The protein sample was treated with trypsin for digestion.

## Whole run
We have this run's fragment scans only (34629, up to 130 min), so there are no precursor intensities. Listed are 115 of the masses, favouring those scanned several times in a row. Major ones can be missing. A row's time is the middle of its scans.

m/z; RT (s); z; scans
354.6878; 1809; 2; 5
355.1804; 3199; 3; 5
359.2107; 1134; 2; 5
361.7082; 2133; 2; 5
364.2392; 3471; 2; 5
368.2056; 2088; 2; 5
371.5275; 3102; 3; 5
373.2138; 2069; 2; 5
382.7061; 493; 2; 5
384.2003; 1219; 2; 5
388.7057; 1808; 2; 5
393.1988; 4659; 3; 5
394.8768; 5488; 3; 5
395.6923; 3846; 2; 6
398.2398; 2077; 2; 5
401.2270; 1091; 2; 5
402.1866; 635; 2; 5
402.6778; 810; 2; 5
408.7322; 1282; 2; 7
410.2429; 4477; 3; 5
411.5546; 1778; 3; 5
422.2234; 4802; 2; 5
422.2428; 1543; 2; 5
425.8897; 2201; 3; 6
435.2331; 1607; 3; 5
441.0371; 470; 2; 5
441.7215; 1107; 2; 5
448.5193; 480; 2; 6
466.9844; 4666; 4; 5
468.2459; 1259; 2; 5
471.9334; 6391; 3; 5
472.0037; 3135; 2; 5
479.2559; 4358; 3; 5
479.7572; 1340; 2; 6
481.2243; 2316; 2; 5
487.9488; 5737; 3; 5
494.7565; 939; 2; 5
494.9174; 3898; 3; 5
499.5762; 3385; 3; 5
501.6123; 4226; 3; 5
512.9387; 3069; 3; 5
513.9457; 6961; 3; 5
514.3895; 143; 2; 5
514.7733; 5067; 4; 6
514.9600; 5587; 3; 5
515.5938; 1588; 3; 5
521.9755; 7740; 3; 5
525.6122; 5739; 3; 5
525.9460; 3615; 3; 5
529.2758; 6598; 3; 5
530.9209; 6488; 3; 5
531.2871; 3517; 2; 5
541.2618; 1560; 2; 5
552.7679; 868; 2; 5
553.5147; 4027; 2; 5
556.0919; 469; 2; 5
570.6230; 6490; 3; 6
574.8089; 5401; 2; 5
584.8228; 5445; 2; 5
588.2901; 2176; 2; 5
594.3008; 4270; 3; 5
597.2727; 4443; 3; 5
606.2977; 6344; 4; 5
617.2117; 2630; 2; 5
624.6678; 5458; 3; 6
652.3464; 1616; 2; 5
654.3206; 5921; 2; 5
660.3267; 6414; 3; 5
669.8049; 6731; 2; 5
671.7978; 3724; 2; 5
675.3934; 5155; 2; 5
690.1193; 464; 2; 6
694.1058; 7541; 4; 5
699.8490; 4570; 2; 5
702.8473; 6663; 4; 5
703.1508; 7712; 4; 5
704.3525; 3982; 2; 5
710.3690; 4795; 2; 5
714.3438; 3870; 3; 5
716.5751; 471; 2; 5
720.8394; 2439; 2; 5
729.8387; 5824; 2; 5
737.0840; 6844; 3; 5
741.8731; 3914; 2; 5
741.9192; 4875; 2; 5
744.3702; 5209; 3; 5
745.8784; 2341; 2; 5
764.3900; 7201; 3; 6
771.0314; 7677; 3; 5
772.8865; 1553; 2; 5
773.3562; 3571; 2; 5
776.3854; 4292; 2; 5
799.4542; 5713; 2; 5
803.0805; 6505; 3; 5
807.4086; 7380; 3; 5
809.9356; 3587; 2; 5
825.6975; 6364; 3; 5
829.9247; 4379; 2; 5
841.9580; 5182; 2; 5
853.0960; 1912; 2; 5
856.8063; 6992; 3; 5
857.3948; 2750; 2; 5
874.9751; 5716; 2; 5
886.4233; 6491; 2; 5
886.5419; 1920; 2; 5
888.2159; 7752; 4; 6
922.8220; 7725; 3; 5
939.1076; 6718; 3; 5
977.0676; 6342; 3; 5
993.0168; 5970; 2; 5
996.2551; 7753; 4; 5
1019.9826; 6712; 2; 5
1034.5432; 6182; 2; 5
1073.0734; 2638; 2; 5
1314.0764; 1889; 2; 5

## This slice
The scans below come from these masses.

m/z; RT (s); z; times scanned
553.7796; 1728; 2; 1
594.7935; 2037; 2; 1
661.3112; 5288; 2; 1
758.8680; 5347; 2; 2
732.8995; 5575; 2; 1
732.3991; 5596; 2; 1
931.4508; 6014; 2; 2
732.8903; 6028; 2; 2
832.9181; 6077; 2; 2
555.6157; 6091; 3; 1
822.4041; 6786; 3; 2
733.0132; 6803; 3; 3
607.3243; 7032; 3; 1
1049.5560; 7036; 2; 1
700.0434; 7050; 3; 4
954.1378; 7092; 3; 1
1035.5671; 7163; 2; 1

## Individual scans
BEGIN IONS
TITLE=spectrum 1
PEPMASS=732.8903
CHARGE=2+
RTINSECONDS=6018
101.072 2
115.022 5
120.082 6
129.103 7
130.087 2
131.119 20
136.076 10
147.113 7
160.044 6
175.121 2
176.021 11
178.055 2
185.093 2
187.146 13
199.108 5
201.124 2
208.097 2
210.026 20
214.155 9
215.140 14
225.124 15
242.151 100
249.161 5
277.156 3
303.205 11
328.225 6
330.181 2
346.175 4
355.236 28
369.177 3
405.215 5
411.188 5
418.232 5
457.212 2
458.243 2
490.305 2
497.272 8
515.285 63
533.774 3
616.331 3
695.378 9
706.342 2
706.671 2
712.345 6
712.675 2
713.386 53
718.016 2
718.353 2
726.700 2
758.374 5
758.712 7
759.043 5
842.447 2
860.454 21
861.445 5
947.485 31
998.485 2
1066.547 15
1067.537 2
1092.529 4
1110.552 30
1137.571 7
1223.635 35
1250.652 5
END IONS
Rank 1: IQLYSFPTPN(+0.98)GVK
ID confidence: 99%
Peak assignments:
y(1) +K: 147.113
y(3) +GV: 303.205
y(4) +N(+0.98): 418.232
y(5) +P: 515.285
y(6) +T: 616.331
y(7) +P: 713.386
y(8) +F: 860.454
y(9) +S: 947.485
y(10) +Y: 1110.552
y(11) +L: 1223.635
b(2) +IQ: 242.151
b(3) +L: 355.236
y(1)-H2O: 129.103
y(1)-NH3: 130.087
y(7)-H2O: 695.378
y(8)-H2O: 842.447
b(2)-NH3: 225.124
a(2): 214.155
int PT: 199.108
int LY-CO: 249.161
int LY: 277.156
int FPT: 346.175
int PN(+0.98)GV: 369.177
int QLY: 405.215
int PTPN(+0.98): 411.188
Imm-Q: 101.072
Imm-F: 120.082
Imm-Y: 136.076

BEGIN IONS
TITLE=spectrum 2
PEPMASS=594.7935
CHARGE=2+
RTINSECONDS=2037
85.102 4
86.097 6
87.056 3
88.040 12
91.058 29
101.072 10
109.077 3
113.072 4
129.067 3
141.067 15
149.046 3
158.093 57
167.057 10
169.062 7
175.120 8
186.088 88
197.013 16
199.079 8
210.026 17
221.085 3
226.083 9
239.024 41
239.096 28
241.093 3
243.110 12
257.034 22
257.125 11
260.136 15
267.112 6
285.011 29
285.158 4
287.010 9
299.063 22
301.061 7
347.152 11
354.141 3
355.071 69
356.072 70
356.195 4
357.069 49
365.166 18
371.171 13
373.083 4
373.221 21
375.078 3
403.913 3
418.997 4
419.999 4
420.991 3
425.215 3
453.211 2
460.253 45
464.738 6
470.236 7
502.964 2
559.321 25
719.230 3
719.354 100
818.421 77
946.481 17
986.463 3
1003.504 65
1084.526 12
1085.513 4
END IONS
Rank 1: NAGQVC(+57.02)VSPTR
ID confidence: 99%
Peak assignments:
y(1) +R: 175.120
y(3) +PT: 373.221
y(4) +S: 460.253
y(5) +V: 559.321
y(6) +C(+57.02): 719.354
y(7) +V: 818.421
y(8) +Q: 946.481
y(9) +G: 1003.504
b(2) +NA: 186.088
b(3) +G: 243.110
b(4) +Q: 371.171
b(5) +V: 470.236
y(3)-NH3: 356.195
y(8)-H2O^2: 464.738
b(2)-NH3: 169.062
b(3)-NH3: 226.083
b(4)-NH3: 354.141
b(5)-NH3: 453.211
a(1): 87.056
a(2): 158.093
int AG: 129.067
int AGQ: 257.125
int GQV: 285.158
Imm-Q: 101.072

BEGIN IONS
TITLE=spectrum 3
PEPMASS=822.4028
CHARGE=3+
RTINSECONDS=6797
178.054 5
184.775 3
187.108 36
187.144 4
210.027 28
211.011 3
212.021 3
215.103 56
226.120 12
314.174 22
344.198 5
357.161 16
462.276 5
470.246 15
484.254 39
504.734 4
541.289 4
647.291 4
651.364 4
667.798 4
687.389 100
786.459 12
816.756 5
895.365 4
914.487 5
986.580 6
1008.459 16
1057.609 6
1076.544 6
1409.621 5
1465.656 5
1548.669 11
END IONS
Rank 1: DVVYTESHTNFDASLVPQMIAK
ID confidence: 90%
Peak assignments:
y(4): 462.276
y(6) +PQ: 687.389
y(6)^2: 344.198
y(7) +V: 786.459
y(9) +SL: 986.580
y(10) +A: 1057.609
b(2) +DV: 215.103
b(3) +V: 314.174
b(11)^2: 647.291
b(14)-H2O: 1548.669
a(2): 187.108
int PQ: 226.120
int PQM: 357.161
int PQMI: 470.246

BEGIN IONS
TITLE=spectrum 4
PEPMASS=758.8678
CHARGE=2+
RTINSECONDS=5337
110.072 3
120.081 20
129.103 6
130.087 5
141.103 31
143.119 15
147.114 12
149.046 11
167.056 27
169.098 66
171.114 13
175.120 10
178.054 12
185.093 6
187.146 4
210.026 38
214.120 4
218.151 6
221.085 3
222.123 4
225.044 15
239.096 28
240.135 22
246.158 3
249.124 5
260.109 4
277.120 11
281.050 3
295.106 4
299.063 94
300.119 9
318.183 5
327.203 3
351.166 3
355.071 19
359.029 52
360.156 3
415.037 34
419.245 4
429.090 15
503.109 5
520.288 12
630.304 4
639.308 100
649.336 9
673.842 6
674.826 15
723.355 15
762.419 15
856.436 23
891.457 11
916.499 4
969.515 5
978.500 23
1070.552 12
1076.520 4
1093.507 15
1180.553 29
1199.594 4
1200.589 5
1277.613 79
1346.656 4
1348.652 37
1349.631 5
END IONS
Rank 1: APAPSDSEIETMLR
ID confidence: 99%
Peak assignments:
y(1) +R: 175.120
y(3) +ML: 419.245
y(4) +T: 520.288
y(5) +E: 649.336
y(6) +I: 762.419
y(7) +E: 891.457
y(8) +S: 978.500
y(10) +SD: 1180.553
y(11) +P: 1277.613
y(11)^2: 639.308
y(12) +A: 1348.652
y(12)^2: 674.826
y(13)^2 +P: 723.355
b(2) +AP: 169.098
b(3) +A: 240.135
y(11)-H2O^2: 630.304
b(3)-H2O: 222.123
a(2): 141.103
int PS: 185.093
int PSD: 300.119

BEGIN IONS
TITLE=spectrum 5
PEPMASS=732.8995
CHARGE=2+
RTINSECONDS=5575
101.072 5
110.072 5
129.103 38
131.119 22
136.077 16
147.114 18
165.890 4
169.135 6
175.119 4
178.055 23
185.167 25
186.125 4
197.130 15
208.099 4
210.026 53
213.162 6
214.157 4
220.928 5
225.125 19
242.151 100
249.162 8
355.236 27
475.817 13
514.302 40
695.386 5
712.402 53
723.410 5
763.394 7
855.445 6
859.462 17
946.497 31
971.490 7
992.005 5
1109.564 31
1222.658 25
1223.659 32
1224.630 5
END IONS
Rank 1: IQLYSFPTPNGVK picked at isotope +1
ID confidence: 99%
Peak assignments:
y(1) +K: 147.114
y(5): 514.302
y(7) +PT: 712.402
y(8) +F: 859.462
y(9) +S: 946.497
y(10) +Y: 1109.564
y(11) +L: 1222.658
b(2) +IQ: 242.151
b(3) +L: 355.236
y(1)-H2O: 129.103
y(7)-NH3: 695.386
b(2)-NH3: 225.125
a(2): 214.157
precursor-H2O^2: 723.410
Imm-Q: 101.072
Imm-Y: 136.077
y(11) 13C: 1223.659

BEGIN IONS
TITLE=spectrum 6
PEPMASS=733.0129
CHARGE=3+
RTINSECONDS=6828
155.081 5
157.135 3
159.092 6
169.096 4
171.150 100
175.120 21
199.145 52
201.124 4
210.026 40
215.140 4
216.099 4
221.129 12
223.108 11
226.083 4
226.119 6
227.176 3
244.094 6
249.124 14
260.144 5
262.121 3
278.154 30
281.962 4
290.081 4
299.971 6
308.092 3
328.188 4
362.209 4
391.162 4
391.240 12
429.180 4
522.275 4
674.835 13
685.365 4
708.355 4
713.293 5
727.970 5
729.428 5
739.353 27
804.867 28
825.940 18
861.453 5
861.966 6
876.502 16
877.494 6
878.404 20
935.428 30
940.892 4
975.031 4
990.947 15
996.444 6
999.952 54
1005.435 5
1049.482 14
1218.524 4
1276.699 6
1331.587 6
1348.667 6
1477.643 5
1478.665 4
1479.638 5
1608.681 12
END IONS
Rank 1: VVENFMESGNRPEWMIMK
ID confidence: 99%
Peak assignments:
y(2) +MK: 278.154
y(3) +I: 391.240
y(4) +M: 522.275
y(5) +W: 708.355
y(11): 1348.667
y(11)^2: 674.835
y(12)^2 +E: 739.353
y(13)^2 +M: 804.867
y(14)^2 +F: 878.404
y(15)^2 +N: 935.428
y(16)^2 +E: 999.952
y(17)^2 +V: 1049.482
b(2) +VV: 199.145
b(3) +E: 328.188
y(2)-H2O: 260.144
y(16)-H2O^2: 990.947
a(2): 171.150
int EN-CO: 216.099
int EN-H2O: 226.083
int EN: 244.094
int NF: 262.121
int ENF: 391.162
Imm-W: 159.092

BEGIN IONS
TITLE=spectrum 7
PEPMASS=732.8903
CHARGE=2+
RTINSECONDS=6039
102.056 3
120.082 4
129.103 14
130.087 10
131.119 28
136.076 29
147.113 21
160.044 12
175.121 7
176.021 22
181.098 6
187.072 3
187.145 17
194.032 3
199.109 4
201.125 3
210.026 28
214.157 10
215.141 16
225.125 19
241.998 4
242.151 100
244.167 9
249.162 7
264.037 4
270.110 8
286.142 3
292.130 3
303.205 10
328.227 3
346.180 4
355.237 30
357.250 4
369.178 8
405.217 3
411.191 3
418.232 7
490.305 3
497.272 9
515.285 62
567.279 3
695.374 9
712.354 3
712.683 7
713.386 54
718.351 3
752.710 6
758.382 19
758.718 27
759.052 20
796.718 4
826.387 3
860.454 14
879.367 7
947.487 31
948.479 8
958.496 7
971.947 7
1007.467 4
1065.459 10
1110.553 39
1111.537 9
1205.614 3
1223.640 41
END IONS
The same precursor as scan 1 and at about the same time. The peaks in common include scan 1's y(3), y(4), y(5), y(7), y(8), y(9), y(10) and y(11).
Rank 1: IQLYSFPTPN(+0.98)GVK
ID confidence: 99%
Peak assignments:
y(1) +K: 147.113
y(3) +GV: 303.205
y(4) +N(+0.98): 418.232
y(5) +P: 515.285
y(7) +PT: 713.386
y(8) +F: 860.454
y(9) +S: 947.487
y(10) +Y: 1110.553
y(11) +L: 1223.640
b(2) +IQ: 242.151
b(3) +L: 355.237
y(1)-H2O: 129.103
y(1)-NH3: 130.087
y(7)-H2O: 695.374
b(2)-NH3: 225.125
a(2): 214.157
int PT-H2O: 181.098
int PT: 199.109
int PN(+0.98)G: 270.110
int FPT: 346.180
int PN(+0.98)GV: 369.178
int QLY: 405.217
int PTPN(+0.98): 411.191
int PTPN(+0.98)GV: 567.279
Imm-F: 120.082
Imm-Y: 136.076

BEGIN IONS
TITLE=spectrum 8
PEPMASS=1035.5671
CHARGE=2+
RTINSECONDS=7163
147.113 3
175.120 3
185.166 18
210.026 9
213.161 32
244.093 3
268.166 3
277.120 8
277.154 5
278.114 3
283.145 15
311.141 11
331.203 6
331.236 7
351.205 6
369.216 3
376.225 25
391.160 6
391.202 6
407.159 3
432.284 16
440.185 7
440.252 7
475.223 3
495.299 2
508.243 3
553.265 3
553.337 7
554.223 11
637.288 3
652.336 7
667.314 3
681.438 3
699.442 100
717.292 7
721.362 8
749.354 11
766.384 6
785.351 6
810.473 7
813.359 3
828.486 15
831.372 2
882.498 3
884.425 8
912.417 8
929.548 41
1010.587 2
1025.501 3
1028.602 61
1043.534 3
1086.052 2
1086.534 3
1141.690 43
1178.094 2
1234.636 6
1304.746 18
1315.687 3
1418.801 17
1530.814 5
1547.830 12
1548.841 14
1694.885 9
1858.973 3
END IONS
Rank 1: VLYFENYIVTEPGLTALK
ID confidence: 90%
Peak assignments:
y(1) +K: 147.113
y(3) +AL: 331.236
y(4) +T: 432.284
y(7) +PGL: 699.442
y(8) +E: 828.486
y(10) +VT: 1028.602
y(11) +I: 1141.690
y(12) +Y: 1304.746
y(13) +N: 1418.801
y(14) +E: 1547.830
y(15) +F: 1694.885
b(2) +VL: 213.161
b(3) +Y: 376.225
b(5) +FE: 652.336
b(6) +N: 766.384
y(7)-H2O: 681.438
y(8)-H2O: 810.473
y(10)-H2O: 1010.587
y(14)-NH3: 1530.814
b(6)-NH3: 749.354
b(7)-NH3: 912.417
b(8)-NH3: 1025.501
a(2): 185.166
int EN: 244.093
int PGL: 268.166
int FE: 277.120
int LY: 277.154
int NY: 278.114
int YF-CO: 283.145
int YF: 311.141
int PGLT: 369.216
int FEN: 391.160
int NYI: 391.202
int ENY: 407.159
int YFE: 440.185
int PGLTA: 440.252
int LYFE: 553.265
int PGLTAL: 553.337
int YFEN: 554.223
y(14) 13C: 1548.841

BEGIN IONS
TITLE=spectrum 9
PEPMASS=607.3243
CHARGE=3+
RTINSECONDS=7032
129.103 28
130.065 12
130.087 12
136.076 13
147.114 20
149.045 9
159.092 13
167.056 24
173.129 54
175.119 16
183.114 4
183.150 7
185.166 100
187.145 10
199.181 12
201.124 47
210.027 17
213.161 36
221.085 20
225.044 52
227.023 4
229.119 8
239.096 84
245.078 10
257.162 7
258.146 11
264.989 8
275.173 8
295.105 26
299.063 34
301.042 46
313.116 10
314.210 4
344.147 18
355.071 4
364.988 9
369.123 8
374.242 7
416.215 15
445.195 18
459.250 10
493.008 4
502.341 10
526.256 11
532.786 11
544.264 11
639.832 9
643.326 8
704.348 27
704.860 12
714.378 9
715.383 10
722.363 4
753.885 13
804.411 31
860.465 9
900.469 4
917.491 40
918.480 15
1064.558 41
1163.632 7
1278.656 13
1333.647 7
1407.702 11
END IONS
Rank 1: LVTVEDVFGGWDKVQK
ID confidence: 99%
Peak assignments:
y(1) +K: 147.114
y(2) +Q: 275.173
y(3) +V: 374.242
y(4) +K: 502.341
y(7) +GWD: 860.465
y(8) +G: 917.491
y(8)^2: 459.250
y(9) +F: 1064.558
y(9)^2: 532.786
y(10) +V: 1163.632
y(11) +D: 1278.656
y(11)^2: 639.832
y(12) +E: 1407.702
y(12)^2: 704.348
y(13)^2 +V: 753.885
y(14)^2 +T: 804.411
b(2) +LV: 213.161
b(3) +T: 314.210
y(1)-H2O: 129.103
y(1)-NH3: 130.087
y(2)-H2O: 257.162
y(2)-NH3: 258.146
y(8)-NH3: 900.469
a(2): 185.166
int VED: 344.147
int TVED: 445.195
Imm-W: 159.092

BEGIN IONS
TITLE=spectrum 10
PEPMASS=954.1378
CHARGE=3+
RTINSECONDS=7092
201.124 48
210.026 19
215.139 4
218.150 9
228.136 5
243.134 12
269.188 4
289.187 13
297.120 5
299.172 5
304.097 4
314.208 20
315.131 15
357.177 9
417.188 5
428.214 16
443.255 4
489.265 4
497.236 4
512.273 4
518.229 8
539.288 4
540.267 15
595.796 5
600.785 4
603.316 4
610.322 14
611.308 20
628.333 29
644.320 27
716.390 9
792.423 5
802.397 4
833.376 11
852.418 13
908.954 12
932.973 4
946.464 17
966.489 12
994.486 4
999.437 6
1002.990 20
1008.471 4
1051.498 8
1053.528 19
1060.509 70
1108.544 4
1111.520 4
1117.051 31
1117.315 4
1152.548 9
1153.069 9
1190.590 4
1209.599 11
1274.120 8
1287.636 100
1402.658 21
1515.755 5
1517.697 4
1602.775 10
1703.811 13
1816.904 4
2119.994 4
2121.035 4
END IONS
Rank 1: SLIENAIN(+0.98)GMLTSLDPHSSYLNAEAAK
ID confidence: 99%
Peak assignments:
y(2) +AK: 218.150
y(3) +A: 289.187
y(5) +AE: 489.265
y(6) +N: 603.316
y(7) +L: 716.390
y(9) +SY: 966.489
y(10) +S: 1053.528
y(11) +H: 1190.590
y(11)^2: 595.796
y(12) +P: 1287.636
y(12)^2: 644.320
y(13) +D: 1402.658
y(14) +L: 1515.755
y(15) +S: 1602.775
y(16) +T: 1703.811
y(16)^2: 852.418
y(17) +L: 1816.904
y(17)^2: 908.954
y(19)^2 +GM: 1002.990
y(20) +N(+0.98): 2119.994
y(20)^2: 1060.509
y(21)^2 +I: 1117.051
y(22)^2 +A: 1152.548
y(23)^2 +N: 1209.599
y(24)^2 +E: 1274.120
b(2) +SL: 201.124
b(3) +I: 314.208
b(4) +E: 443.255
b(6) +NA: 628.333
y(19)-NH3^2: 994.486
y(20)-H2O^2: 1051.498
y(21)-NH3^2: 1108.544
b(5)-H2O: 539.288
b(5)-NH3: 540.267
b(6)-H2O: 610.322
b(6)-NH3: 611.308
int LT: 215.139
int LN: 228.136
int IE: 243.134
int ENA-H2O: 297.120
int NAI: 299.172
int N(+0.98)GM: 304.097
int ENA: 315.131
int IEN: 357.177
int IENA: 428.214

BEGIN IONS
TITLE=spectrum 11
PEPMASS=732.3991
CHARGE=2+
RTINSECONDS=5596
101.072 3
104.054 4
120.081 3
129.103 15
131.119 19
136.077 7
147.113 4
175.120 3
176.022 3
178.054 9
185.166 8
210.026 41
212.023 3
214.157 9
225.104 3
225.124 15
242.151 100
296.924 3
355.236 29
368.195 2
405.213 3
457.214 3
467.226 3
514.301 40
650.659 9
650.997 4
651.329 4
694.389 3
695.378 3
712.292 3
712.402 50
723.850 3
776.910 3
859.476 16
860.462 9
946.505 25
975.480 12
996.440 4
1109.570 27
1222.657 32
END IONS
Compared with scan 1, the neutral mass is about 0.98 Da lighter. Recurring here: that scan's b(2), b(3) and y(1). Shifted by that mass: scan 1's y(5) to 514.301, y(7) to 712.402, y(8) to 859.476, y(9) to 946.505, y(10) to 1109.570.
Rank 1: IQLYSFPTPNGVK
ID confidence: 99%
Peak assignments:
y(1) +K: 147.113
y(5): 514.301
y(7) +PT: 712.402
y(8) +F: 859.476
y(9) +S: 946.505
y(10) +Y: 1109.570
y(11) +L: 1222.657
b(2) +IQ: 242.151
b(3) +L: 355.236
y(1)-H2O: 129.103
y(7)-H2O: 694.389
y(7)-NH3: 695.378
b(2)-NH3: 225.124
a(2): 214.157
int PNGV: 368.195
int QLY: 405.213
int PTPNG: 467.226
Imm-Q: 101.072
Imm-F: 120.081
Imm-Y: 136.077

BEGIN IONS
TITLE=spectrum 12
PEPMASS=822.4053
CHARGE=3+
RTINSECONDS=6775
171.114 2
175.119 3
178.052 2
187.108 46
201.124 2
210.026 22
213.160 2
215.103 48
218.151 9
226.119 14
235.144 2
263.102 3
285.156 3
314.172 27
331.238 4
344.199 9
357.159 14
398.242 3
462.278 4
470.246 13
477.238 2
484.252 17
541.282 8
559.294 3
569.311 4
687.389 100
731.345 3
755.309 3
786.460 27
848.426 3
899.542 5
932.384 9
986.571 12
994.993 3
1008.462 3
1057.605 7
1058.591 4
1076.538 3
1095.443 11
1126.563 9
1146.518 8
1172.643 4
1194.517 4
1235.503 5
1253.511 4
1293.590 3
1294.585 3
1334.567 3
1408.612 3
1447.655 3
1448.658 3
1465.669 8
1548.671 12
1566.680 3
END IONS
The same precursor as scan 3 and at about the same time. Recurring here: scan 3's b(2), b(3), y(4), y(6), y(6)^2, y(7), y(9) and y(10).
Rank 1: DVVYTESHTNFDASLVPQMIAK
ID confidence: 99%
Peak assignments:
y(2) +AK: 218.151
y(3) +I: 331.238
y(4) +M: 462.278
y(6) +PQ: 687.389
y(6)^2: 344.199
y(7) +V: 786.460
y(8) +L: 899.542
y(9) +S: 986.571
y(10) +A: 1057.605
y(11) +D: 1172.643
y(18)^2: 994.993
y(19)^2 +Y: 1076.538
b(2) +DV: 215.103
b(3) +V: 314.172
b(4) +Y: 477.238
b(10): 1146.518
b(11) +F: 1293.590
b(12) +D: 1408.612
b(14) +AS: 1566.680
y(2)-NH3: 201.124
b(14)-H2O: 1548.671
a(2): 187.108
int LV: 213.160
int PQ: 226.119
int FD: 263.102
int PQM: 357.159
int PQMI: 470.246
int PQMIA: 541.282
b(11) 13C: 1294.585

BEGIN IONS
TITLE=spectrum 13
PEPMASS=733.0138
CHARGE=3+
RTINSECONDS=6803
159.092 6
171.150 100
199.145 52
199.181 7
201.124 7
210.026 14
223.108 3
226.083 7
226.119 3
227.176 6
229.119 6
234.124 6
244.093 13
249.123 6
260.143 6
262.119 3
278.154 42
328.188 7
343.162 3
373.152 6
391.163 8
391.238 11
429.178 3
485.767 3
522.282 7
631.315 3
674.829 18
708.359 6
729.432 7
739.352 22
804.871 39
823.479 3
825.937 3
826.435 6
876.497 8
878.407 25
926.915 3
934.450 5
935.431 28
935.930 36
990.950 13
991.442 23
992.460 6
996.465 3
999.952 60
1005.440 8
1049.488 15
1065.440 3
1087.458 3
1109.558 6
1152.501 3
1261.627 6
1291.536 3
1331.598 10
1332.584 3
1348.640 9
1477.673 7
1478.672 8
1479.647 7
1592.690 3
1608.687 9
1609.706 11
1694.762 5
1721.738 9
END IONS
The same precursor as scan 6 and at about the same time. Recurring here: that scan's y(11), y(11)^2, y(12)^2, y(13)^2, y(14)^2, y(15)^2, y(16)^2 and y(17)^2.
Rank 1: VVENFMESGNRPEWMIMK
ID confidence: 99%
Peak assignments:
y(2) +MK: 278.154
y(3) +I: 391.238
y(4) +M: 522.282
y(5) +W: 708.359
y(7) +PE: 934.450
y(10) +GNR: 1261.627
y(10)^2: 631.315
y(11) +S: 1348.640
y(11)^2: 674.829
y(12)^2 +E: 739.352
y(13)^2 +M: 804.871
y(14)^2 +F: 878.407
y(15)^2 +N: 935.431
y(16)^2 +E: 999.952
y(17)^2 +V: 1049.488
b(2) +VV: 199.145
b(3) +E: 328.188
y(2)-H2O: 260.143
y(15)-NH3^2: 926.915
y(16)-H2O^2: 990.950
y(16)-NH3^2: 991.442
a(2): 171.150
int VE-CO: 201.124
int EN-H2O: 226.083
int VE: 229.119
int NF-CO: 234.124
int EN: 244.093
int NF: 262.119
int VEN: 343.162
int ENF-H2O: 373.152
int ENF: 391.163
Imm-W: 159.092
y(15)^2 13C: 935.930

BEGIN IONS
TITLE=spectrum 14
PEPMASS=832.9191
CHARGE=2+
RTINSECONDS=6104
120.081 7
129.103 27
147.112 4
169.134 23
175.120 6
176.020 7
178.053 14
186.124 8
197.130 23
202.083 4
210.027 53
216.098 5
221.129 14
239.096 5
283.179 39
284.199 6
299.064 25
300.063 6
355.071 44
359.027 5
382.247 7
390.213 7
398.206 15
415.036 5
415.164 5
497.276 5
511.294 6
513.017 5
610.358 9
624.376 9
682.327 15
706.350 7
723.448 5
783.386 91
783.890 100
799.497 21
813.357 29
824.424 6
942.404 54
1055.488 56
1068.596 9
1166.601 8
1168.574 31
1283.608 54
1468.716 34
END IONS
Rank 1: VPGKDIIEMYENTR
ID confidence: 99%
Peak assignments:
y(1) +R: 175.120
y(3) +NT: 390.213
y(5) +YE: 682.327
y(6) +M: 813.357
y(7) +E: 942.404
y(8) +I: 1055.488
y(9) +I: 1168.574
y(10) +D: 1283.608
y(11)^2 +K: 706.350
y(12) +G: 1468.716
y(13)^2 +P: 783.386
b(2) +VP: 197.130
b(4) +GK: 382.247
b(5) +D: 497.276
b(6) +I: 610.358
b(7) +I: 723.448
a(2): 169.134
int GK: 186.124
int NT: 216.098
int PGK: 283.179
int PGKD: 398.206
int PGKDI: 511.294
int PGKDII: 624.376
y(13)^2 13C: 783.890

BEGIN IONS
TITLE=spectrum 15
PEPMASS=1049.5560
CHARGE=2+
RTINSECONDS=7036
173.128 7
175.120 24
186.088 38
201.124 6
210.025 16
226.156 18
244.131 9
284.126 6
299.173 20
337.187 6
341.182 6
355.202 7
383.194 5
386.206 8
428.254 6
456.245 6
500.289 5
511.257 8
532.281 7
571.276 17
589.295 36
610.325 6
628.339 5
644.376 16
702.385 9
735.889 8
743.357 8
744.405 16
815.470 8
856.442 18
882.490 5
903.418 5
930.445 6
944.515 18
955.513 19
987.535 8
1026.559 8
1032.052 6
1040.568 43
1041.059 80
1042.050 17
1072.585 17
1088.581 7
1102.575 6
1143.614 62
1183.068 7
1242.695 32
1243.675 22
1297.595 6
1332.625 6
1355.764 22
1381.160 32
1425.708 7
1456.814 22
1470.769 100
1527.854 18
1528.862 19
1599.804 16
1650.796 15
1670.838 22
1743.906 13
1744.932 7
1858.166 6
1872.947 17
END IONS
Rank 1: KPETDATLVAQSIAQQLER
ID confidence: 95%
Peak assignments:
y(1) +R: 175.120
y(6): 744.405
y(8) +SI: 944.515
y(9) +Q: 1072.585
y(10) +A: 1143.614
y(11) +V: 1242.695
y(12) +L: 1355.764
y(13) +T: 1456.814
y(14) +A: 1527.854
y(16) +TD: 1743.906
y(17) +E: 1872.947
b(2) +KP: 226.156
b(3) +E: 355.202
b(4) +T: 456.245
b(5) +D: 571.276
b(7) +AT: 743.357
b(8) +L: 856.442
b(9) +V: 955.513
b(10) +A: 1026.559
b(3)-H2O: 337.187
a(4): 428.254
precursor-H2O^2: 1040.568
precursor-NH3^2: 1041.059
int SI-CO: 173.128
int SI: 201.124
int VAQ: 299.173
int VAQS: 386.206
y(14) 13C: 1528.862

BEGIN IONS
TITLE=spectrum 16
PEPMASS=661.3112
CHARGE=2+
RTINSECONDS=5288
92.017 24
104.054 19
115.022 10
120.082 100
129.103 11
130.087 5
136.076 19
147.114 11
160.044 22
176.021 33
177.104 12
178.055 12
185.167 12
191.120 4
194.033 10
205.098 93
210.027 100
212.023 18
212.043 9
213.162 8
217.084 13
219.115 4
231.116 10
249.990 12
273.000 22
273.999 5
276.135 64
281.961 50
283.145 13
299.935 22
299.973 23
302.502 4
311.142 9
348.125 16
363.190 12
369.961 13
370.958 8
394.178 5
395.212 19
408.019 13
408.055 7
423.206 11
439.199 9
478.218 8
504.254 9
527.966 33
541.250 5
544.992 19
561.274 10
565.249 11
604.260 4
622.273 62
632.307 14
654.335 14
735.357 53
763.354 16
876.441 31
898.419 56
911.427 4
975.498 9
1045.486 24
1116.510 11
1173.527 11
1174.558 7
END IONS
Rank 1: FGAFYIGSDSEK picked at isotope +1
ID confidence: 99%
Peak assignments:
y(1) +K: 147.114
y(3) +SE: 363.190
y(4) +D: 478.218
y(5) +S: 565.249
y(6) +G: 622.273
y(7) +I: 735.357
y(8) +Y: 898.419
y(9) +F: 1045.486
b(2) +FG: 205.098
b(3) +A: 276.135
b(4) +F: 423.206
y(1)-H2O: 129.103
y(1)-NH3: 130.087
y(6)-H2O: 604.260
a(2): 177.104
a(4): 395.212
int AF-CO: 191.120
int SE: 217.084
int AF: 219.115
int FY-CO: 283.145
int FY: 311.142
int GAFY: 439.199
Imm-F: 120.082
Imm-Y: 136.076

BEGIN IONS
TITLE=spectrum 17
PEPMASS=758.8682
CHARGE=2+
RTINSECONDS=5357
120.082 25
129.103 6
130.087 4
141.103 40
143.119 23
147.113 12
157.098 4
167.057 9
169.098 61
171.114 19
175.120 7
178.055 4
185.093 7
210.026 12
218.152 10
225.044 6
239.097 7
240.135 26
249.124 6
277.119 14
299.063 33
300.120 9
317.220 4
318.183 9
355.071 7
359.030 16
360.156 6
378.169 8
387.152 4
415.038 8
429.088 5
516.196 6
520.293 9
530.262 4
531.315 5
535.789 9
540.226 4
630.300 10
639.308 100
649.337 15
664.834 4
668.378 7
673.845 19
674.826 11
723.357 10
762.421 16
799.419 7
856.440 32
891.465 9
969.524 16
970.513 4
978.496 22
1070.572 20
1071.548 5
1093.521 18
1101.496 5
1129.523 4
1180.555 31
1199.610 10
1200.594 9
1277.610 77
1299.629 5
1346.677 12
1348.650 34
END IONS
Same precursor as scan 4 and at about the same time. Shared peaks include that scan's y(7), y(8), y(10), y(11), y(11)^2, y(12), y(12)^2 and y(13)^2.
Rank 1: APAPSDSEIETMLR
ID confidence: 99%
Peak assignments:
y(1) +R: 175.120
y(4) +TML: 520.293
y(5) +E: 649.337
y(6) +I: 762.421
y(7) +E: 891.465
y(8) +S: 978.496
y(9) +D: 1093.521
y(10) +S: 1180.555
y(11) +P: 1277.610
y(11)^2: 639.308
y(12) +A: 1348.650
y(12)^2: 674.826
y(13)^2 +P: 723.357
b(2) +AP: 169.098
b(3) +A: 240.135
y(11)-H2O^2: 630.300
a(2): 141.103
int PS-CO: 157.098
int PS: 185.093
int PSD: 300.120
int PSDS: 387.152
int PSDSE: 516.196
Likely also present: AVFETLGMHDVVAK, charge 2, m/z 758.90; its peaks: y(1) 147.113, b(2) 171.114, y(2) 218.152, y(3) 317.220, b(3) 318.183, y(5) 531.315, y(6) 668.378, y(7) 799.419, y(8) 856.440, y(9) 969.524, y(10) 1070.572, y(11) 1199.610, y(12) 1346.677

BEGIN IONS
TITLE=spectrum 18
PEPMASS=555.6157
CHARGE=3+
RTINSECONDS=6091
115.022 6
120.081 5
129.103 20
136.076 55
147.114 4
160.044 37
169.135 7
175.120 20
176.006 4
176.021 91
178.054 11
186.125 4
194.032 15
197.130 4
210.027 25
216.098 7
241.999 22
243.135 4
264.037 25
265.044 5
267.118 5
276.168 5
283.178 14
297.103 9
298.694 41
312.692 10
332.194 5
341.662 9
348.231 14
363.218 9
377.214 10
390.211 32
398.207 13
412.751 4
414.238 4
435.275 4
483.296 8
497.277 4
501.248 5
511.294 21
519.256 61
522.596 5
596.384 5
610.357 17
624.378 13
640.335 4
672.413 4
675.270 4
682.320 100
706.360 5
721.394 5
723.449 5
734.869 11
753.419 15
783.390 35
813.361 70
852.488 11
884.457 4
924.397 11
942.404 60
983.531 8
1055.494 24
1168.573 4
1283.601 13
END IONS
The same neutral mass as scan 14, at another charge and at about the same time. Recurring here: scan 14's y(5), y(6), y(7), y(8), y(9), y(10), y(11)^2 and y(13)^2.
Rank 1: VPGKDIIEMYENTR
ID confidence: 99%
Peak assignments:
y(1) +R: 175.120
y(2) +T: 276.168
y(3) +N: 390.211
y(4) +E: 519.256
y(5) +Y: 682.320
y(5)^2: 341.662
y(6) +M: 813.361
y(7) +E: 942.404
y(8) +I: 1055.494
y(9) +I: 1168.573
y(10) +D: 1283.601
y(11)^2 +K: 706.360
y(12)^2 +G: 734.869
y(13)^2 +P: 783.390
y(13)^3: 522.596
b(2) +VP: 197.130
b(5) +GKD: 497.277
b(6) +I: 610.357
b(7) +I: 723.449
b(8) +E: 852.488
b(9) +M: 983.531
y(4)-H2O: 501.248
y(7)-H2O: 924.397
a(2): 169.135
int GK: 186.125
int NT: 216.098
int IE: 243.135
int PGK: 283.178
int PGKD: 398.207
int GKDI: 414.238
int PGKDI: 511.294
int PGKDII: 624.378
Imm-Y: 136.076

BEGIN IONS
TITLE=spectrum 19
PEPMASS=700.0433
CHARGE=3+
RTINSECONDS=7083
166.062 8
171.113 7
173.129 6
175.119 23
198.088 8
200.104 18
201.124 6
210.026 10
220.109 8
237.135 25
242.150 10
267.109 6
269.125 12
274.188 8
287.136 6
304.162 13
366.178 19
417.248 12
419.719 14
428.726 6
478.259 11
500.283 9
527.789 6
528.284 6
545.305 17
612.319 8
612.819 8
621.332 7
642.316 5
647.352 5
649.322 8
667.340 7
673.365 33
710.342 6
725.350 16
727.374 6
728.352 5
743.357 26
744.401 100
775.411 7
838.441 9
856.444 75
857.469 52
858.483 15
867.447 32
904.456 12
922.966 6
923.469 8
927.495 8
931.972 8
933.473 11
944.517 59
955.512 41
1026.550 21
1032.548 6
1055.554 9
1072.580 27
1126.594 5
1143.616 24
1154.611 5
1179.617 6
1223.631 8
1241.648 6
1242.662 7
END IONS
Same neutral mass as scan 15, in a different charge state. The peaks in common include that scan's b(8), b(9), b(10), y(1), y(6), y(8), y(9) and y(10).
Rank 1: KPETDATLVAQSIAQQLER
ID confidence: 99%
Peak assignments:
y(1) +R: 175.119
y(2) +E: 304.162
y(3) +L: 417.248
y(4) +Q: 545.305
y(5) +Q: 673.365
y(6) +A: 744.401
y(8) +SI: 944.517
y(9) +Q: 1072.580
y(10) +A: 1143.616
b(6): 642.316
b(7) +T: 743.357
b(8) +L: 856.444
b(8)^2: 428.726
b(9) +V: 955.512
b(9)^2: 478.259
b(10) +A: 1026.550
b(11) +Q: 1154.611
b(12) +S: 1241.648
b(12)^2: 621.332
y(2)-NH3: 287.136
y(4)-NH3: 528.284
y(6)-NH3: 727.374
y(8)-NH3: 927.495
y(9)-NH3: 1055.554
y(9)-H2O^2: 527.789
y(10)-NH3: 1126.594
b(7)-H2O: 725.350
b(8)-H2O: 838.441
b(8)-H2O^2: 419.719
b(12)-H2O: 1223.631
b(12)-H2O^2: 612.319
int VA: 171.113
int SI-CO: 173.129
int AQ: 200.104
int SI: 201.124
int QL: 242.150
b(12)-H2O^2 13C: 612.819
Likely also present: VHEPSVAAEFKEQFPEVR, charge 3, m/z 700.35; its peaks: b(2) 237.135, y(2) 274.188, b(3) 366.178, y(4) 500.283, y(5) 647.352, y(6) 775.411, y(7) 904.456, y(8) 1032.548, y(9) 1179.617

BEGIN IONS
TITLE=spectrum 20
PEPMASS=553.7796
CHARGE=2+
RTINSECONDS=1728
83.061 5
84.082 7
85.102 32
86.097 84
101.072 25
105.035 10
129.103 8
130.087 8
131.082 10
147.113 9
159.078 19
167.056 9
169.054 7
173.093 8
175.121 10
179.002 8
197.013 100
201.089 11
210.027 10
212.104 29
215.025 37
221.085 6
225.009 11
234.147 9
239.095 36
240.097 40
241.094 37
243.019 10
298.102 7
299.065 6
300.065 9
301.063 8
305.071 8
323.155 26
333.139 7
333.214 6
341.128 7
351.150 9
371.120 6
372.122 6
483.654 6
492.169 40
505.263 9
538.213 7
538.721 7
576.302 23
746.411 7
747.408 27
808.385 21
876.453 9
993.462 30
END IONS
Rank 1: IGQTMAEQTK
ID confidence: 85%
Peak assignments:
y(1) +K: 147.113
y(4) +EQT: 505.263
y(5) +A: 576.302
y(7) +TM: 808.385
y(9) +GQ: 993.462
y(1)-H2O: 129.103
y(1)-NH3: 130.087
Imm-K-NH3: 84.082
Imm-L/I: 86.097
Imm-Q: 101.072

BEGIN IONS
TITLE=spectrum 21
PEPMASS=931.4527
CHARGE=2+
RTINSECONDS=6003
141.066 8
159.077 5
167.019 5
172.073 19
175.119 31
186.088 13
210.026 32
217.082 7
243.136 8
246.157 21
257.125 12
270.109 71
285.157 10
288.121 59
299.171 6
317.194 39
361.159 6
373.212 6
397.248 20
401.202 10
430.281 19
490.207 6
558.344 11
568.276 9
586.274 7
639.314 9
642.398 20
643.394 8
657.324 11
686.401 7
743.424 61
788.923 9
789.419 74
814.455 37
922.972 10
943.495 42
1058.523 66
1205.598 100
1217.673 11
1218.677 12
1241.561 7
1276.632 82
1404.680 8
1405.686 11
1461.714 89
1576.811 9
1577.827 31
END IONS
Rank 1: ASEIGQAFDEAGQQLAAR
ID confidence: 99%
Peak assignments:
y(1) +R: 175.119
y(2) +A: 246.157
y(3) +A: 317.194
y(4) +L: 430.281
y(5) +Q: 558.344
y(6) +Q: 686.401
y(7) +G: 743.424
y(8) +A: 814.455
y(9) +E: 943.495
y(10) +D: 1058.523
y(11) +F: 1205.598
y(12) +A: 1276.632
y(13) +Q: 1404.680
y(14) +G: 1461.714
b(2) +AS: 159.077
b(3) +E: 288.121
b(4) +I: 401.202
b(7) +GQA: 657.324
b(2)-H2O: 141.066
b(3)-H2O: 270.109
b(6)-H2O: 568.276
b(7)-H2O: 639.314
a(4): 373.212
int GQ: 186.088
int SE: 217.082
int EI: 243.136
int QQ: 257.125
int IGQ: 299.171
y(13) 13C: 1405.686

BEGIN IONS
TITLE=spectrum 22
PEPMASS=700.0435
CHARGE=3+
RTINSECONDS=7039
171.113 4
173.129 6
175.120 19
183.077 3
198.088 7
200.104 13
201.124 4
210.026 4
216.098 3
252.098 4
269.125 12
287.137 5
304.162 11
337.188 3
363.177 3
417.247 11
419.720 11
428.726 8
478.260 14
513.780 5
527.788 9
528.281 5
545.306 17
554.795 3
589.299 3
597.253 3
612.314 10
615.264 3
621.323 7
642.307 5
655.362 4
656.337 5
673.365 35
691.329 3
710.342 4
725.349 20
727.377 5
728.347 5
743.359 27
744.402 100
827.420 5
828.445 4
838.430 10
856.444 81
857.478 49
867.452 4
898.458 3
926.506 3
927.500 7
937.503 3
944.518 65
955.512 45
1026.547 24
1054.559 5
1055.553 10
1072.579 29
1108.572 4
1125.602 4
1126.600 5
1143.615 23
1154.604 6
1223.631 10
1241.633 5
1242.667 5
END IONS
Same precursor as scan 19. Recurring here: scan 19's y(2), y(3), y(4), y(5), y(6), y(8), y(9) and y(10).
Rank 1: KPETDATLVAQSIAQQLER
ID confidence: 99%
Peak assignments:
y(1) +R: 175.120
y(2) +E: 304.162
y(3) +L: 417.247
y(4) +Q: 545.306
y(5) +Q: 673.365
y(5)^2: 337.188
y(6) +A: 744.402
y(7) +I: 857.478
y(8) +S: 944.518
y(9) +Q: 1072.579
y(10) +A: 1143.615
b(6): 642.307
b(7) +T: 743.359
b(8) +L: 856.444
b(8)^2: 428.726
b(9) +V: 955.512
b(9)^2: 478.260
b(10) +A: 1026.547
b(10)^2: 513.780
b(11) +Q: 1154.604
b(12) +S: 1241.633
b(12)^2: 621.323
y(2)-NH3: 287.137
y(4)-NH3: 528.281
y(5)-NH3: 656.337
y(6)-NH3: 727.377
y(8)-H2O: 926.506
y(8)-NH3: 927.500
y(9)-H2O: 1054.559
y(9)-NH3: 1055.553
y(9)-H2O^2: 527.788
y(10)-H2O: 1125.602
b(7)-H2O: 725.349
b(7)-H2O^2: 363.177
b(8)-H2O: 838.430
b(8)-H2O^2: 419.720
b(9)-H2O: 937.503
b(12)-H2O: 1223.631
b(12)-H2O^2: 612.314
a(8): 828.445
int VA: 171.113
int SI-CO: 173.129
int QS-H2O: 198.088
int AQ: 200.104
int SI: 201.124
int QS: 216.098
int PETDAT: 615.264
y(10)-H2O 13C: 1126.600

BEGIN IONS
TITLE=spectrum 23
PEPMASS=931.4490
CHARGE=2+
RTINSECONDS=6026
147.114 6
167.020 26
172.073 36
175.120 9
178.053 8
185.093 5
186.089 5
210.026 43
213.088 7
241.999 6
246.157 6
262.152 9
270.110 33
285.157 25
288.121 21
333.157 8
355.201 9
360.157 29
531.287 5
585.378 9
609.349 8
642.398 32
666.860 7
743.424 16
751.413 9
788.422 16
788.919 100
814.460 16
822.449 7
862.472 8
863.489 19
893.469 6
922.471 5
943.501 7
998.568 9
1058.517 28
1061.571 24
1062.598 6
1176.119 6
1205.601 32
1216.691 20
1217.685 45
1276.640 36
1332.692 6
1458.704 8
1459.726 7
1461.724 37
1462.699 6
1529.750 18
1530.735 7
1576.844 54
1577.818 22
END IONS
The same precursor as scan 21 and at about the same time. Recurring here: that scan's y(1), y(2), y(7), y(8), y(9), y(11), y(12) and y(14).
Rank 1: ASEIGQAFDEAGQQLAAR
ID confidence: 90%
Peak assignments:
y(1) +R: 175.120
y(2) +A: 246.157
y(7): 743.424
y(8) +A: 814.460
y(9) +E: 943.501
y(11) +FD: 1205.601
y(12) +A: 1276.640
y(14) +GQ: 1461.724
b(3) +ASE: 288.121
b(3)-H2O: 270.110

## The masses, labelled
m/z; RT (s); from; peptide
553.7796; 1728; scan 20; IGQTMAEQTK
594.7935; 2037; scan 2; NAGQVC(+57.02)VSPTR
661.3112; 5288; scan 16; FGAFYIGSDSEK picked at isotope +1
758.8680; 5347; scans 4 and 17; APAPSDSEIETMLR
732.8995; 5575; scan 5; IQLYSFPTPNGVK picked at isotope +1
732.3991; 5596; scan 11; IQLYSFPTPNGVK
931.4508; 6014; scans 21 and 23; ASEIGQAFDEAGQQLAAR
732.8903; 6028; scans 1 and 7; IQLYSFPTPN(+0.98)GVK
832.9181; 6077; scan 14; VPGKDIIEMYENTR
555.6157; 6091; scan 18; VPGKDIIEMYENTR
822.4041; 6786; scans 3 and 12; DVVYTESHTNFDASLVPQMIAK
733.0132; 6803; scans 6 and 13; VVENFMESGNRPEWMIMK
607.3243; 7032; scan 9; LVTVEDVFGGWDKVQK
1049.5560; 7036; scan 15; KPETDATLVAQSIAQQLER
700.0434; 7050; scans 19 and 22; KPETDATLVAQSIAQQLER
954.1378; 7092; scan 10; SLIENAIN(+0.98)GMLTSLDPHSSYLNAEAAK
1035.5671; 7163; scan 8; VLYFENYIVTEPGLTALK